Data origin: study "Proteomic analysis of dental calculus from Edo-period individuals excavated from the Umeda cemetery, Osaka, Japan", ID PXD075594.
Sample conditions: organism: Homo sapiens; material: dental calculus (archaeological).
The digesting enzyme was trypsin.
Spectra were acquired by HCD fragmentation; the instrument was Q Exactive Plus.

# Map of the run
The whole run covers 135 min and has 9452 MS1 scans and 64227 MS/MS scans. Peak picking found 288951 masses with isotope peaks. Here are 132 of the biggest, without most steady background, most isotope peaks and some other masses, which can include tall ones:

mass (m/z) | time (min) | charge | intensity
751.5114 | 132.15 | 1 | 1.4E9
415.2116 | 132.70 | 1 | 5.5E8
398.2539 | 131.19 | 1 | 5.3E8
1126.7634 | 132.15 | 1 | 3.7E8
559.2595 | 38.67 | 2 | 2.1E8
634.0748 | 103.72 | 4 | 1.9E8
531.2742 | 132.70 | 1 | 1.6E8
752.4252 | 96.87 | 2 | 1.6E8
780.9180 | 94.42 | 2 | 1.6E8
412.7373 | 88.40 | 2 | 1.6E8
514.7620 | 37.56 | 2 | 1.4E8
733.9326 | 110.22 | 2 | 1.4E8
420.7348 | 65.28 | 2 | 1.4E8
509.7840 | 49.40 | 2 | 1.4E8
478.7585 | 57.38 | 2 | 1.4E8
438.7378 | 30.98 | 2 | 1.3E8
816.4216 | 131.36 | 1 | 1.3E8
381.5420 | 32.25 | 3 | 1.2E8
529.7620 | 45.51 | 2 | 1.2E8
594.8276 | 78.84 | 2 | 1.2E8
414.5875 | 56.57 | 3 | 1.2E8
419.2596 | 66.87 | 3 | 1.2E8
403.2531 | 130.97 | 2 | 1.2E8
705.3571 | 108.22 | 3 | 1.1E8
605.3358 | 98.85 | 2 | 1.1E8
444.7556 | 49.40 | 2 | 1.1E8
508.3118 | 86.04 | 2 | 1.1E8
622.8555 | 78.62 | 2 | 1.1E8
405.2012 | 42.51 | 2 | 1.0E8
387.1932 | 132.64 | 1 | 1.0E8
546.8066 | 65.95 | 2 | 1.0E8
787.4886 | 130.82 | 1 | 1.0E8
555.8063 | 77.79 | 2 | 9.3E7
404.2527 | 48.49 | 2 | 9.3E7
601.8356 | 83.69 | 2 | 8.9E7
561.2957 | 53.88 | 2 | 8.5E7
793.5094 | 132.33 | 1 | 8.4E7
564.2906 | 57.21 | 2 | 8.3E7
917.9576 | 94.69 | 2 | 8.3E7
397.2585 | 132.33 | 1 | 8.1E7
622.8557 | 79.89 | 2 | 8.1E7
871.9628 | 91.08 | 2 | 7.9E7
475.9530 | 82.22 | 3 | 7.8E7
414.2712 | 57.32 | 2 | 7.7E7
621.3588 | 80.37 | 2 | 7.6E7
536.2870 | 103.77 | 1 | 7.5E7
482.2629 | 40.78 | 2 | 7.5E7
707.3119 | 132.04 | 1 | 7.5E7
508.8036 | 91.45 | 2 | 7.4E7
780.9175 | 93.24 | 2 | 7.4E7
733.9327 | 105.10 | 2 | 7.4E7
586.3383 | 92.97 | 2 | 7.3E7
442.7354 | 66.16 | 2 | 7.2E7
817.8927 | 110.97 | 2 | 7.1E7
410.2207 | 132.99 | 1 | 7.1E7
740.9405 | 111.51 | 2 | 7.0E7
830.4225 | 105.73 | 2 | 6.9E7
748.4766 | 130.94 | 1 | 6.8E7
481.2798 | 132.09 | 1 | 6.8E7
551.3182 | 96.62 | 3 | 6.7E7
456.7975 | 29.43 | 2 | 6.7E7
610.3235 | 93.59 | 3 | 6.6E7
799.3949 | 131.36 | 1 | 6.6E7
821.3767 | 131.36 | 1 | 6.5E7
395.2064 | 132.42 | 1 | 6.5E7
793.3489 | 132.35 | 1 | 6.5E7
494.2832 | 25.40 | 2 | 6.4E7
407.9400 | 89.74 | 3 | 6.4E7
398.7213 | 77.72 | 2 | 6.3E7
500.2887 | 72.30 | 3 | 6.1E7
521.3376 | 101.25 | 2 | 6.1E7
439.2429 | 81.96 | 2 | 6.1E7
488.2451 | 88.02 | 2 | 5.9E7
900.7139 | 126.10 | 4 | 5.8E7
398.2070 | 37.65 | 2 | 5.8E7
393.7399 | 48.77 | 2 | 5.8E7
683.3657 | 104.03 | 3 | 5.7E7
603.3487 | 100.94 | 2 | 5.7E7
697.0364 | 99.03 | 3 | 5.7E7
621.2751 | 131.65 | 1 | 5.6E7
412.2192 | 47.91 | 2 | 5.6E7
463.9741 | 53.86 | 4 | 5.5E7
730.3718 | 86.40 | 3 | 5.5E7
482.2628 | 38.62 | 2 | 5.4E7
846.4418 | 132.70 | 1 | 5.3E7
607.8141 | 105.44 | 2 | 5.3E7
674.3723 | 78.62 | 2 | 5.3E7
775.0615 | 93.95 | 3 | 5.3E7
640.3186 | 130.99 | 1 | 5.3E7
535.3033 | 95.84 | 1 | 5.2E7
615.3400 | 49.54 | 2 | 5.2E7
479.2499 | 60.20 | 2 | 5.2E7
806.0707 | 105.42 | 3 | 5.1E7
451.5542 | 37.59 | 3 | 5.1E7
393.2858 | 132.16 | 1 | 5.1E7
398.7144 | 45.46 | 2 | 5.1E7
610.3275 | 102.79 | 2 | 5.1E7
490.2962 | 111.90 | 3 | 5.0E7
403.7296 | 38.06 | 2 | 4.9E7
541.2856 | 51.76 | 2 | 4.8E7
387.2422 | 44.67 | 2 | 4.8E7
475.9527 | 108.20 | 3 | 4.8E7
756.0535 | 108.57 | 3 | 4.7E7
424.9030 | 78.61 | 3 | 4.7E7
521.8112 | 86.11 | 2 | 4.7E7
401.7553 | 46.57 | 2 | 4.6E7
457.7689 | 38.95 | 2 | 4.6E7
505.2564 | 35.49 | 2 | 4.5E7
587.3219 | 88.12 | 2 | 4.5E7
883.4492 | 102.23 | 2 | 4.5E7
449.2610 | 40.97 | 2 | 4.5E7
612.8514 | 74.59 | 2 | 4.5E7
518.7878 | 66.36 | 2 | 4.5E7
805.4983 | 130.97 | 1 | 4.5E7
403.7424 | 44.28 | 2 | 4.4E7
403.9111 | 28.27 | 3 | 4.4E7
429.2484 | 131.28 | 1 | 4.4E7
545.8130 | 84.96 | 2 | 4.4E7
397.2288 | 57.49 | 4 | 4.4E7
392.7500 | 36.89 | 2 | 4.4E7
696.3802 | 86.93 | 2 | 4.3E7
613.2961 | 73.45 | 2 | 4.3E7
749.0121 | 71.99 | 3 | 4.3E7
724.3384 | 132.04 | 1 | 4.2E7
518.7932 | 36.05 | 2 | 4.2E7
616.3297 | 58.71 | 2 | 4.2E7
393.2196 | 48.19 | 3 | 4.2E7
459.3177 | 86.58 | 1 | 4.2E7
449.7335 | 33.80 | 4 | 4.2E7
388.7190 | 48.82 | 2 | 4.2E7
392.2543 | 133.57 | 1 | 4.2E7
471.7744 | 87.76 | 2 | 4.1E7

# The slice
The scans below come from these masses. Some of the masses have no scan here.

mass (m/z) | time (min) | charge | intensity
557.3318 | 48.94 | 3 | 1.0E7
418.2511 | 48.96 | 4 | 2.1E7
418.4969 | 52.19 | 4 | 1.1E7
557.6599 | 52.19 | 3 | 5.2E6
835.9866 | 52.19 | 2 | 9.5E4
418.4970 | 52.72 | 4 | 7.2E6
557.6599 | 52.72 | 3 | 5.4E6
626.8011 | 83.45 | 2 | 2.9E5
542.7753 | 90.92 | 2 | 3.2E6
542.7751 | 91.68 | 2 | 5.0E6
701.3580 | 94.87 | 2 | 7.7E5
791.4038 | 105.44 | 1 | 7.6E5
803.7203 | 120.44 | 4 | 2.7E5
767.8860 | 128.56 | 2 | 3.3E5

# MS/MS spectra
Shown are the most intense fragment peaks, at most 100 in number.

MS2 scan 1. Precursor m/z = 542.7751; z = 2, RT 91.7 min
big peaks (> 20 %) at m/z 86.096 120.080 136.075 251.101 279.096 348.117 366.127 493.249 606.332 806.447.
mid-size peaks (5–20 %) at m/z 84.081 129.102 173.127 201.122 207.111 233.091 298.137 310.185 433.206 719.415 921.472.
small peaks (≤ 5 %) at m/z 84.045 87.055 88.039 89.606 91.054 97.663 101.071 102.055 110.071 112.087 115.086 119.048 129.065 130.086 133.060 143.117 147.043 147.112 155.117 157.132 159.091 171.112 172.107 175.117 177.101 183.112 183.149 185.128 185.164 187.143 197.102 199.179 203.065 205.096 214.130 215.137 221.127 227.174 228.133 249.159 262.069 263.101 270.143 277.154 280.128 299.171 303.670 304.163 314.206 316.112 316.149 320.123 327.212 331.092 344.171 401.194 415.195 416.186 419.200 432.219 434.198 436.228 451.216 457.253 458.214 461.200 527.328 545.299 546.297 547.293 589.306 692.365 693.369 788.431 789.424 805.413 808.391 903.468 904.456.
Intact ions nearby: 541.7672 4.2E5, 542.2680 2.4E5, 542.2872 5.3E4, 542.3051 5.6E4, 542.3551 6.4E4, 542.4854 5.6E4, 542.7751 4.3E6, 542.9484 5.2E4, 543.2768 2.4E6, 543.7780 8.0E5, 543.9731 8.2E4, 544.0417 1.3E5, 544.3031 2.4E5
Putative IDs:
#1 YDSILGRFN, probability 99%
Identified fragments:
imm. Y 136.08
y5 606.33
y4 493.25
y7 806.45
imm. L/I 86.10
b2 279.10
b3-H2O 348.12
a2 251.10
imm. F 120.08
b3 366.13
int. SI-CO 173.13
y8 921.47
y6 719.42
int. SI 201.12
int. DSI-H2O 298.14
int. LGR 327.21
b4-H2O 461.20
int. LG-CO 143.12
y2 280.13
y8-H2O 903.47
int. DS 203.07
int. DSI 316.15
int. IL-CO 199.18
y3 436.23
y3-NH3 419.20
int. LG 171.11
int. GR 214.13
y1 133.06
y7-H2O 788.43
int. IL 227.17
int. SI-H2O 183.11
y5-NH3 589.31
imm. R-NH3 112.09
b7 805.41
y5^2+ 303.67
y7-NH3 789.42
y2-NH3 263.10
imm. N 87.06
imm. D 88.04
int. SIL 314.21

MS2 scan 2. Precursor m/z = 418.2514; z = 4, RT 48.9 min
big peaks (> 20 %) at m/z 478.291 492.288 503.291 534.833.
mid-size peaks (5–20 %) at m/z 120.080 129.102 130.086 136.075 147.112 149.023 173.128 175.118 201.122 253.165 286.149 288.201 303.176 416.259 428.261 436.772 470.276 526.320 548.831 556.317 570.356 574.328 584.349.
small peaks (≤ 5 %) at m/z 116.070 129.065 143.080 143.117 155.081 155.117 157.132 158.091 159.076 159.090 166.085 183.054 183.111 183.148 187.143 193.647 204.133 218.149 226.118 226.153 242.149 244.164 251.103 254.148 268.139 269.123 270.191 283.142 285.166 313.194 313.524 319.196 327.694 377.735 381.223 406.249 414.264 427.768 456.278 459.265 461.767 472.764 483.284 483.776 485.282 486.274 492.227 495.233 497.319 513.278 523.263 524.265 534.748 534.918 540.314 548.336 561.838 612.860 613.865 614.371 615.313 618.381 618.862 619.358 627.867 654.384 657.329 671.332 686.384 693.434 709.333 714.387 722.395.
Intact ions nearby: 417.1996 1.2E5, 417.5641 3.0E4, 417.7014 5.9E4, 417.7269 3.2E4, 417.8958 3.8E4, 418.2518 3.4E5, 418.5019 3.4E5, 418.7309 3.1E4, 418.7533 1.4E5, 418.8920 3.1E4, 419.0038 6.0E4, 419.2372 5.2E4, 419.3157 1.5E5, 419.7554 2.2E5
Putative IDs:
#1 LRVQTRTQIASLQR, probability 99%
Identified fragments:
b8^2+ 492.29
y4 503.29
y1 175.12
y2 303.18
b9^2+ 548.83
y5 574.33
y3 416.26
b7^2+ 428.26
int. SL-CO 173.13
y2-NH3 286.15
y5-H2O 556.32
b2-NH3 253.17
b10^2+ 584.35
int. SL 201.12
b8-NH3^2+ 483.78
b11-NH3^2+ 619.36
b6^2+ 377.74
y1-NH3 158.09
y4-H2O 485.28
b8-H2O^2+ 483.28
b11^2+ 627.87
b2 270.19
b11-H2O^2+ 618.86
b4 497.32
b9-NH3^2+ 540.31
int. SL-H2O 183.11
y2-H2O 285.17
int. QI 242.15
int. AS 159.08

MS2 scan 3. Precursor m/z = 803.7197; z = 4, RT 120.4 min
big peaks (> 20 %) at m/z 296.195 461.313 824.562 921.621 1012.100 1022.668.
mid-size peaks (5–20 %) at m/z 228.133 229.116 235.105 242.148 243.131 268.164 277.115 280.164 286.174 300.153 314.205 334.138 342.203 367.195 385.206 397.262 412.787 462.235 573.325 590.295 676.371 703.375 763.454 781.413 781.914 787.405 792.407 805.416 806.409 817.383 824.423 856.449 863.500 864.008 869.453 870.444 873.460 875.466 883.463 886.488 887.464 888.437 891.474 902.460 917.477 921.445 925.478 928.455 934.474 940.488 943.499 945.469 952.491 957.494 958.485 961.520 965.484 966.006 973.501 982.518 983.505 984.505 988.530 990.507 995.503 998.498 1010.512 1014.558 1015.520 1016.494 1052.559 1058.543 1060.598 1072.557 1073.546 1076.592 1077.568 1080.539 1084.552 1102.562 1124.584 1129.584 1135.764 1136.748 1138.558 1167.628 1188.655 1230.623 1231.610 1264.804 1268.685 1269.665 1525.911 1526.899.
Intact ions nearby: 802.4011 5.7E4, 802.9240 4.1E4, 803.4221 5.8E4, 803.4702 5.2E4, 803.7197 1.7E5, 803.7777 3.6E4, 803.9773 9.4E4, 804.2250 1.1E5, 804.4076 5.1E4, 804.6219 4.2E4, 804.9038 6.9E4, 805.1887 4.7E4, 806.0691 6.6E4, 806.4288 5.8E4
Putative IDs:
#1 VTLATLKM[Oxidation]SVQPTVSLGGFEITPPVVLRLK picked at isotope +1, probability 90%
Identified fragments:
y8 921.62
y8^2+ 461.31
y9 1022.67
y7 824.56
y19^2+ 1012.10
b3-H2O 296.20
y14 1525.91
y10 1135.76
y11 1264.80
y16^2+ isotope 864.01
b10 1060.60
b11 1188.66
b12-NH3 1268.69
y7^2+ 412.79
y14^2+ 763.45
y16^2+ 863.50
b9 961.52
int. KM[Oxidation]SV 462.24
b18-H2O^2+ 891.47
int. TLA-H2O 268.16
int. TLA 286.17
int. LGG 228.13
b3 314.21
int. PTVS 385.21
int. M[Oxidation]SV 334.14

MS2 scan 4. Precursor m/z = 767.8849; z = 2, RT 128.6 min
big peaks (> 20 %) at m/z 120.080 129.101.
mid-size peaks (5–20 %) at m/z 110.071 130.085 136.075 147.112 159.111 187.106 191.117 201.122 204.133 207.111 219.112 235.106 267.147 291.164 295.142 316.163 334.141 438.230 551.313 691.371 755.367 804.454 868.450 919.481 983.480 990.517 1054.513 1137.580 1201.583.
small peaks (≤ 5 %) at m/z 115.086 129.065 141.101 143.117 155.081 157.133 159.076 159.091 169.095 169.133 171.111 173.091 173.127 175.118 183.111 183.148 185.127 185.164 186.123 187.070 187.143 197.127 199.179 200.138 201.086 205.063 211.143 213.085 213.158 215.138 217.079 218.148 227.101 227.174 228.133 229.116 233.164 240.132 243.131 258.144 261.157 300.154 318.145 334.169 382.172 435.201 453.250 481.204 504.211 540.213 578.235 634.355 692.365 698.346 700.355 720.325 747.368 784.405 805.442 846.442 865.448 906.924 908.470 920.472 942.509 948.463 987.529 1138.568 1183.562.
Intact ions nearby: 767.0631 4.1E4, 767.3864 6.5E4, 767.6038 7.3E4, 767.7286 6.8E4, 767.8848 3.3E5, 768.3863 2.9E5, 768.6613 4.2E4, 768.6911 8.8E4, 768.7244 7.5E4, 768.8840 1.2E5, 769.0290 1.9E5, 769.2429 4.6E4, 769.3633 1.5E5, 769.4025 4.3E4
Putative IDs:
#1 VSFFADLGM[Oxidation]LFSGK, probability 99%
Identified fragments:
imm. F 120.08
y1-H2O 129.10
b3-H2O 316.16
y10 1054.51
y10-CH4SO 990.52
int. FF-CO 267.15
y7 755.37
y9-CH4SO 919.48
y9 983.48
y1 147.11
y3 291.16
y7-CH4SO 691.37
y4 438.23
b2 187.11
y8 868.45
int. FA-CO 191.12
y11-CH4SO 1137.58
y2 204.13
y11 1201.58
y8-CH4SO 804.45
int. SF 235.11
y1-NH3 130.09
int. DL-CO 201.12
int. FF 295.14
int. SF-CO 207.11
a2 159.11
y5 551.31
int. FA 219.11
b2-H2O 169.10
int. LG 171.11
int. SFF 382.17
int. LG-CO 143.12
y2-H2O 186.12
int. LGM[Oxidation] 318.15
y6 698.35
int. AD-CO 159.08
int. AD 187.07
int. ADL 300.15
int. DL 229.12
int. LF-CO 233.16
int. LF 261.16
int. FFAD 481.20
int. GM[Oxidation] 205.06
y11-H2O 1183.56

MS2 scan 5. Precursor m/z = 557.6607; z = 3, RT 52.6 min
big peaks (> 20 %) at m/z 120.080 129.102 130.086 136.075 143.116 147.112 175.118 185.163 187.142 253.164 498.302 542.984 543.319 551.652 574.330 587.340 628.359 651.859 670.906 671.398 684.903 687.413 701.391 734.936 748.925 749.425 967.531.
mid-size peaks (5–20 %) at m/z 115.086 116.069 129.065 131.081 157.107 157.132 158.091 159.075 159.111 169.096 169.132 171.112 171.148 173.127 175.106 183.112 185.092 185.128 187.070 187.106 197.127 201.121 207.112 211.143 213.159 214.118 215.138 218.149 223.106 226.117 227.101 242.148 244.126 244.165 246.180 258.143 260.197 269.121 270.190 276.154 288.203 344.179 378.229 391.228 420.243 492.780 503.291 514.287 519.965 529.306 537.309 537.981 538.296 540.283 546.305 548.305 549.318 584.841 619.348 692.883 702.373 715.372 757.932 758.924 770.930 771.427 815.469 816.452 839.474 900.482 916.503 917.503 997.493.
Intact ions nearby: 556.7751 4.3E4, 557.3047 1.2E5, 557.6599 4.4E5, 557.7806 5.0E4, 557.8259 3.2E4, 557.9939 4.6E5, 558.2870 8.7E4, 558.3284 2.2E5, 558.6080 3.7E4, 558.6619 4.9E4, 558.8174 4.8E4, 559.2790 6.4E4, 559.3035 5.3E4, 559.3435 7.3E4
Against scan 2, the neutral mass is about 0.98 Da heavier. The peaks in common include scan 2's b2, y1, y4 and y5. Shifted by that mass, divided by the ion's charge: that scan's b4 to 498.30, b6^2+ to 378.23, b8^2+ to 492.78, b9^2+ to 549.32, b10^2+ to 584.84.
Putative IDs:
#1 LRVQ[Deamidated]TRTQIASLQR, probability 95%
Identified fragments:
y1 175.12
y12^2+ 701.39
y10^2+ 587.34
y5 574.33
b2-NH3 253.16
b11^2+ 628.36
b13^2+ isotope 749.43
b13^2+ 748.93
y6 687.41
b4 498.30
b12^2+ 684.90
precursor-H2O^3+ 551.65
b8-NH3 967.53
y11^2+ 651.86
y13-NH3^2+ isotope 771.43
y1-NH3 158.09
y4 503.29
b2 270.19
b6^2+ 378.23
b7-NH3 839.47
y13-NH3^2+ 770.93
b10^2+ 584.84
b9^2+ 549.32
b8^2+ 492.78
y7 815.47
y12-NH3^2+ 692.88
b7-NH3^2+ 420.24
b11-H2O^2+ 619.35
y1-H2O 157.11
y13^3+ 519.97

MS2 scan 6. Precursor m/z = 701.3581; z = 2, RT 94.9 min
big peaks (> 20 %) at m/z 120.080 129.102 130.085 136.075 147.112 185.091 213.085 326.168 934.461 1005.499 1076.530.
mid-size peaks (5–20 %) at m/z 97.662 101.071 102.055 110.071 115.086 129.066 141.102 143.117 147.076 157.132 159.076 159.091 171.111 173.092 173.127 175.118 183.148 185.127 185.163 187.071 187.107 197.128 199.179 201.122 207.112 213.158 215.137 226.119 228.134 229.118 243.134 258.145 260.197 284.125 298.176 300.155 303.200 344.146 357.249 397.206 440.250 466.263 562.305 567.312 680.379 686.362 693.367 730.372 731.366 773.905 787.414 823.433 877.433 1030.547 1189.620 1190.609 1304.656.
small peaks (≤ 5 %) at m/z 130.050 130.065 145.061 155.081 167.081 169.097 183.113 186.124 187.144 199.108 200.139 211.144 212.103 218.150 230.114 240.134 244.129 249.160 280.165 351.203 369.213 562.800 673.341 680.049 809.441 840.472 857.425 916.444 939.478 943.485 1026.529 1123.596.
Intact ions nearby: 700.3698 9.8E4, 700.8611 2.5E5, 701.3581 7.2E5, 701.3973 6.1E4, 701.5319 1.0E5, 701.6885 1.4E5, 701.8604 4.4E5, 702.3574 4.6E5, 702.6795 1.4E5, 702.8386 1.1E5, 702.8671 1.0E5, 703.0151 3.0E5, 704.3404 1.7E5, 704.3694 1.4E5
Putative IDs:
#1 PDLAAGFYTYGVK, probability 99%
Identified fragments:
b2 213.09
imm. Y 136.08
imm. F 120.08
y1-H2O 129.10
b3 326.17
y1 147.11
y9 1005.50
y8 934.46
a2 185.09
y10 1076.53
y1-NH3 130.09
int. DL-CO 201.12
y4 466.26
y5 567.31
int. LA 185.13
b4 397.21
y3 303.20
y6 730.37
y11 1189.62
y12 1304.66
int. AG-CO 101.07
int. LA-CO 157.13
y7 877.43
int. DL 229.12
a3 298.18
int. DLA 300.16
int. AG 129.07
a4 369.21
y8-H2O 916.44

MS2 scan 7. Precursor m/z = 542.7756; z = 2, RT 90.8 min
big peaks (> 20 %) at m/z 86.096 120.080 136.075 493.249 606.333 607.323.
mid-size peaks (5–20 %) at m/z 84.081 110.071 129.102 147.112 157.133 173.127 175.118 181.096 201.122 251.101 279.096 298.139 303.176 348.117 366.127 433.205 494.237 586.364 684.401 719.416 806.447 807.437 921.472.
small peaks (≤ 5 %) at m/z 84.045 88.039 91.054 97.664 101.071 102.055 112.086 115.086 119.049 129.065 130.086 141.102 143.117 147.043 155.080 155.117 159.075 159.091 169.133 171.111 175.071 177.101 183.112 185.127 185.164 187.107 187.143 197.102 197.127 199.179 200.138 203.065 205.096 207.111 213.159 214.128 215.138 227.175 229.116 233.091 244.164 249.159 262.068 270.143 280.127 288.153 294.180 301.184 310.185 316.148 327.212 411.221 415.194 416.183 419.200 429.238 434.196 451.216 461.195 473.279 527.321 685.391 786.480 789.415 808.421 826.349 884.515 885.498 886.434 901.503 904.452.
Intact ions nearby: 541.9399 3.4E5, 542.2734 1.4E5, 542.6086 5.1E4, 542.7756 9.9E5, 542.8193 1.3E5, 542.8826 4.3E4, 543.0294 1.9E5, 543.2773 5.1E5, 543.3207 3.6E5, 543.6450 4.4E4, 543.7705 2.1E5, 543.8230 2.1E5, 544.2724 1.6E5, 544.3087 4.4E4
The same precursor as scan 1. Shared peaks include scan 1's b2, b3, y2, y4, y5, y6, y7 and y8.
Putative IDs:
#1 YDSILGRFN, probability 99%
Identified fragments:
imm. Y 136.08
imm. L/I 86.10
imm. F 120.08
y5 606.33
y4 493.25
y8 921.47
b2 279.10
y6 719.42
int. SI-CO 173.13
y7 806.45
b3-H2O 348.12
int. SI 201.12
b3 366.13
int. DSI-H2O 298.14
a2 251.10
int. LG-CO 143.12
int. DSI 316.15
imm. D 88.04
int. LG 171.11
int. LGR 327.21
int. DS 203.07
int. IL-CO 199.18
y8-NH3 904.45
y2 280.13
int. IL 227.18
imm. R-NH3 112.09
int. SI-H2O 183.11
y7-NH3 789.42
int. DS-CO 175.07
int. GR 214.13
y3-NH3 419.20

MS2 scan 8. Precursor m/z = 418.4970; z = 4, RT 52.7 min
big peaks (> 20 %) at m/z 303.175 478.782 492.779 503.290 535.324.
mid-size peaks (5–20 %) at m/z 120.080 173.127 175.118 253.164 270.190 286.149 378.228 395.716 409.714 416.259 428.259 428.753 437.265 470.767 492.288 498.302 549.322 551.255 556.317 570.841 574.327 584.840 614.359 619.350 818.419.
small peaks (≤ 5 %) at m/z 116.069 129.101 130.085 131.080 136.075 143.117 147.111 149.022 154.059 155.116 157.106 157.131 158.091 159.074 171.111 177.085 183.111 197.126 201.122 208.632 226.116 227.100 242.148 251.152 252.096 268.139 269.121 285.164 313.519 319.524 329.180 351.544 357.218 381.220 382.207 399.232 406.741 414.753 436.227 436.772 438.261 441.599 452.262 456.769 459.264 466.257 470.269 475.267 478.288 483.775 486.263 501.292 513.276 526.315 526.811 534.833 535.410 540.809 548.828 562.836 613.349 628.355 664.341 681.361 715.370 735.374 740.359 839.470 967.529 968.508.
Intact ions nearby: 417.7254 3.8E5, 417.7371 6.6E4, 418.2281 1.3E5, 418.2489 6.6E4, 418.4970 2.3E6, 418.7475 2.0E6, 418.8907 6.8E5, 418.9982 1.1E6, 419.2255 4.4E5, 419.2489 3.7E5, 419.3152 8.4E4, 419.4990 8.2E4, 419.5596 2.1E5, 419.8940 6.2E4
The same neutral mass as scan 5, in a different charge state and at about the same time. Recurring here: that scan's b6^2+, b8^2+, b9^2+, b10^2+, b11^2+, y1, y4 and y5.
Putative IDs:
#1 LRVQ[Deamidated]TRTQIASLQR, probability 95%
Identified fragments:
b8^2+ 492.78
y4 503.29
y2 303.18
b9^2+ 549.32
y1 175.12
y5 574.33
y2-NH3 286.15
y3 416.26
int. SL-CO 173.13
b2-NH3 253.16
b10^2+ 584.84
b7^2+ 428.75
y5-H2O 556.32
b11-H2O^2+ 619.35
b6^2+ 378.23
b2 270.19
b4 498.30
b8-H2O^2+ 483.78
int. SL 201.12
b11^2+ 628.36
y4-NH3 486.26
b8-NH3 967.53
y1-NH3 158.09
int. AS 159.07
y2-H2O 285.16
int. SL-H2O 183.11
b9-NH3^2+ 540.81
int. AS-CO 131.08
int. QI 242.15
y3^2+ 208.63
y3-NH3 399.23
y1-H2O 157.11
b7-NH3 839.47
int. SLQ 329.18

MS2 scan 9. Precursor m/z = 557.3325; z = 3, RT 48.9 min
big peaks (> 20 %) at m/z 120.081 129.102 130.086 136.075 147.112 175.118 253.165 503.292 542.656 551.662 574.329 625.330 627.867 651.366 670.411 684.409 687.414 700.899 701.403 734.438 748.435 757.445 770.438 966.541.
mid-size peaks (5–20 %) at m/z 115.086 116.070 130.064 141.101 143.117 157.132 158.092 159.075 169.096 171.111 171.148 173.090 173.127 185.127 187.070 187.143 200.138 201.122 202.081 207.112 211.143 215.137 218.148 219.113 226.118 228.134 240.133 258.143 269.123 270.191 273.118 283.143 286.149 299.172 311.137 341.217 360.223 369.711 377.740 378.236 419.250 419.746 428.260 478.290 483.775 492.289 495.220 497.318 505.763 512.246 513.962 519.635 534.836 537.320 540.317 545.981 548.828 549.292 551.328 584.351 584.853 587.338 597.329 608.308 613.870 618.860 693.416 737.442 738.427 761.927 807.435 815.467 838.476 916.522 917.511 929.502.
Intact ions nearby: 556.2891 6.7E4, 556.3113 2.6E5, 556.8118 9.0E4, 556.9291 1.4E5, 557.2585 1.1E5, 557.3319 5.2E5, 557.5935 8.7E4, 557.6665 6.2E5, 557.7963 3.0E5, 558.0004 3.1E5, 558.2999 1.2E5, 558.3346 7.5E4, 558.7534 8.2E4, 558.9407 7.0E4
The same neutral mass as scan 2, at another charge and at about the same time. Shared peaks include that scan's b7^2+, b8^2+, b9^2+, b10^2+, b11^2+, y1, y4 and y5.
Putative IDs:
#1 LRVQTRTQIASLQR, probability 99%
Identified fragments:
y1 175.12
y12^2+ isotope 701.40
y12^2+ 700.90
y5 574.33
b2-NH3 253.17
b13^2+ 748.44
b12^2+ 684.41
b11^2+ 627.87
y6 687.41
y11^2+ 651.37
y4 503.29
y13-NH3^2+ 770.44
b8-NH3 966.54
y1-NH3 158.09
b11-H2O^2+ 618.86
y8 916.52
precursor-H2O^3+ 551.33
b6-NH3 737.44
int. SL 201.12
b2 270.19
int. AS 159.08
y7 815.47
y2-NH3 286.15
int. IA-CO 157.13
b10^2+ isotope 584.85
b6^2+ 377.74
b8-NH3^2+ 483.78
y10^2+ 587.34
b4 497.32
b10^2+ 584.35
int. SL-CO 173.13
b9^2+ 548.83
int. IA 185.13
b7-H2O^2+ 419.25
b8^2+ 492.29
int. VQ 228.13
b7-NH3^2+ 419.75
b7^2+ 428.26
y13^3+ 519.64
b9-NH3^2+ 540.32
int. VQ-CO 200.14

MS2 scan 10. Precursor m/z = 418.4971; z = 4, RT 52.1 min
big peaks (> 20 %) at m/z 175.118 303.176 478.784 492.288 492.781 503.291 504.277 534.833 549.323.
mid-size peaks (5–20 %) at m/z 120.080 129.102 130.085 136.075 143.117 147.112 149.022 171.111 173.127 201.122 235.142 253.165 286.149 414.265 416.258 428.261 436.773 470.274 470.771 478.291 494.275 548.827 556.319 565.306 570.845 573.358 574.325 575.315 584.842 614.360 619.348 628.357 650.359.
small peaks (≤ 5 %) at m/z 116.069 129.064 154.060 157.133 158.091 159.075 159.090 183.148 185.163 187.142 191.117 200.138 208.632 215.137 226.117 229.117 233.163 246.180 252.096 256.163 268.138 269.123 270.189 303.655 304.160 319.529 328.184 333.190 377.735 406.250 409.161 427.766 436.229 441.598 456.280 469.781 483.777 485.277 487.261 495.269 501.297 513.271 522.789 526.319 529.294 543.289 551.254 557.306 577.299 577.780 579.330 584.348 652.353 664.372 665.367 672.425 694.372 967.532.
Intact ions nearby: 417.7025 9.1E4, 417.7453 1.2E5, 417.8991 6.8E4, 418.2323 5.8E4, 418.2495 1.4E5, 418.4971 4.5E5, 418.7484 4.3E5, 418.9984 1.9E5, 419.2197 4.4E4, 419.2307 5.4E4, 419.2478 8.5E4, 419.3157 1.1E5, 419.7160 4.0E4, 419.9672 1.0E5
The same precursor as scan 8. A modification may sit on another residue here, which would move the fragments between the two sites. Shared peaks include scan 8's b10^2+, b11^2+, y1, y2, y3, y3^2+, y4 and y5.
Putative IDs:
#1 LRVQTRTQ[Deamidated]IASLQR, probability 95%
Identified fragments:
b8^2+ 492.78
y4 503.29
b9^2+ 549.32
y2 303.18
y1 175.12
y3 416.26
b10^2+ 584.84
y2-NH3 286.15
y5 574.33
b11-H2O^2+ 619.35
b7^2+ 428.26
y5-H2O 556.32
b11^2+ 628.36
b2-NH3 253.17
b6^2+ 377.74
y5-NH3 557.31
b8-H2O^2+ 483.78
y1-NH3 158.09
y4-H2O 485.28
b2 270.19
b8-NH3 967.53
y3^2+ 208.63
int. QTRT 487.26

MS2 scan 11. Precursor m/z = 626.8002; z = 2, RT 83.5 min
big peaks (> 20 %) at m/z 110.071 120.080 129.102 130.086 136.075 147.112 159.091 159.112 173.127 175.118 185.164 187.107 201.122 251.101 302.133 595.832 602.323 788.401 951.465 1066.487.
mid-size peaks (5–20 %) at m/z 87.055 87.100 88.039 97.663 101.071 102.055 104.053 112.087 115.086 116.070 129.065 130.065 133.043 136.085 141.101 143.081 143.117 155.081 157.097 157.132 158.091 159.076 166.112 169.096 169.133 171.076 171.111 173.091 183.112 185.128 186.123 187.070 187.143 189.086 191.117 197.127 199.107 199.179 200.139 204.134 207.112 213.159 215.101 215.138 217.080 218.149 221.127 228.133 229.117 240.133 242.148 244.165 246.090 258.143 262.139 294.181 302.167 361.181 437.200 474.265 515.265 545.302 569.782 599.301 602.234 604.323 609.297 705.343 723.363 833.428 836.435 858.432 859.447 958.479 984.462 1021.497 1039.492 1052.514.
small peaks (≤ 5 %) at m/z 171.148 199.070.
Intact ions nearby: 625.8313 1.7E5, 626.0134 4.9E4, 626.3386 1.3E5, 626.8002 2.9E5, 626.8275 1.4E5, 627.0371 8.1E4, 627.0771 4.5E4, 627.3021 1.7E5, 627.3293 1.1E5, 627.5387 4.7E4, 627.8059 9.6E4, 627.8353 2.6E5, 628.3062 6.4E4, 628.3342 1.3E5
Putative IDs:
#1 SVDYWGAIGER, probability 99%
Identified fragments:
a2 159.11
imm. Y 136.08
y6 602.32
y7 788.40
b2 187.11
b3 302.13
y9 1066.49
y1 175.12
y8 951.47
imm. W 159.09
imm. E 102.06
y3 361.18
y4 474.27
b2-H2O 169.10
imm. R-NH3 112.09
y5 545.30
imm. D 88.04
int. GAI 242.15
y1-NH3 158.09

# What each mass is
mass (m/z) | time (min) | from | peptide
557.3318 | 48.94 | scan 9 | LRVQTRTQIASLQR
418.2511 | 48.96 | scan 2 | LRVQTRTQIASLQR
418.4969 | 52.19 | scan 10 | LRVQTRTQ[Deamidated]IASLQR
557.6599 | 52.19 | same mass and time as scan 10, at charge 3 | LRVQTRTQ[Deamidated]IASLQR
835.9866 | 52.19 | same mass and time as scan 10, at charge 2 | LRVQTRTQ[Deamidated]IASLQR
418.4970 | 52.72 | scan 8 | LRVQ[Deamidated]TRTQIASLQR
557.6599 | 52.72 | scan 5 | LRVQ[Deamidated]TRTQIASLQR
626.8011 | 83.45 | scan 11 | SVDYWGAIGER
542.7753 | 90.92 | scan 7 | YDSILGRFN
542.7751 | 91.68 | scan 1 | YDSILGRFN
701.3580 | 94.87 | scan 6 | PDLAAGFYTYGVK
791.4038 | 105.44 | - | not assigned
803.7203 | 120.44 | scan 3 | VTLATLKM[Oxidation]SVQPTVSLGGFEITPPVVLRLK picked at isotope +1
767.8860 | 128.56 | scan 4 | VSFFADLGM[Oxidation]LFSGK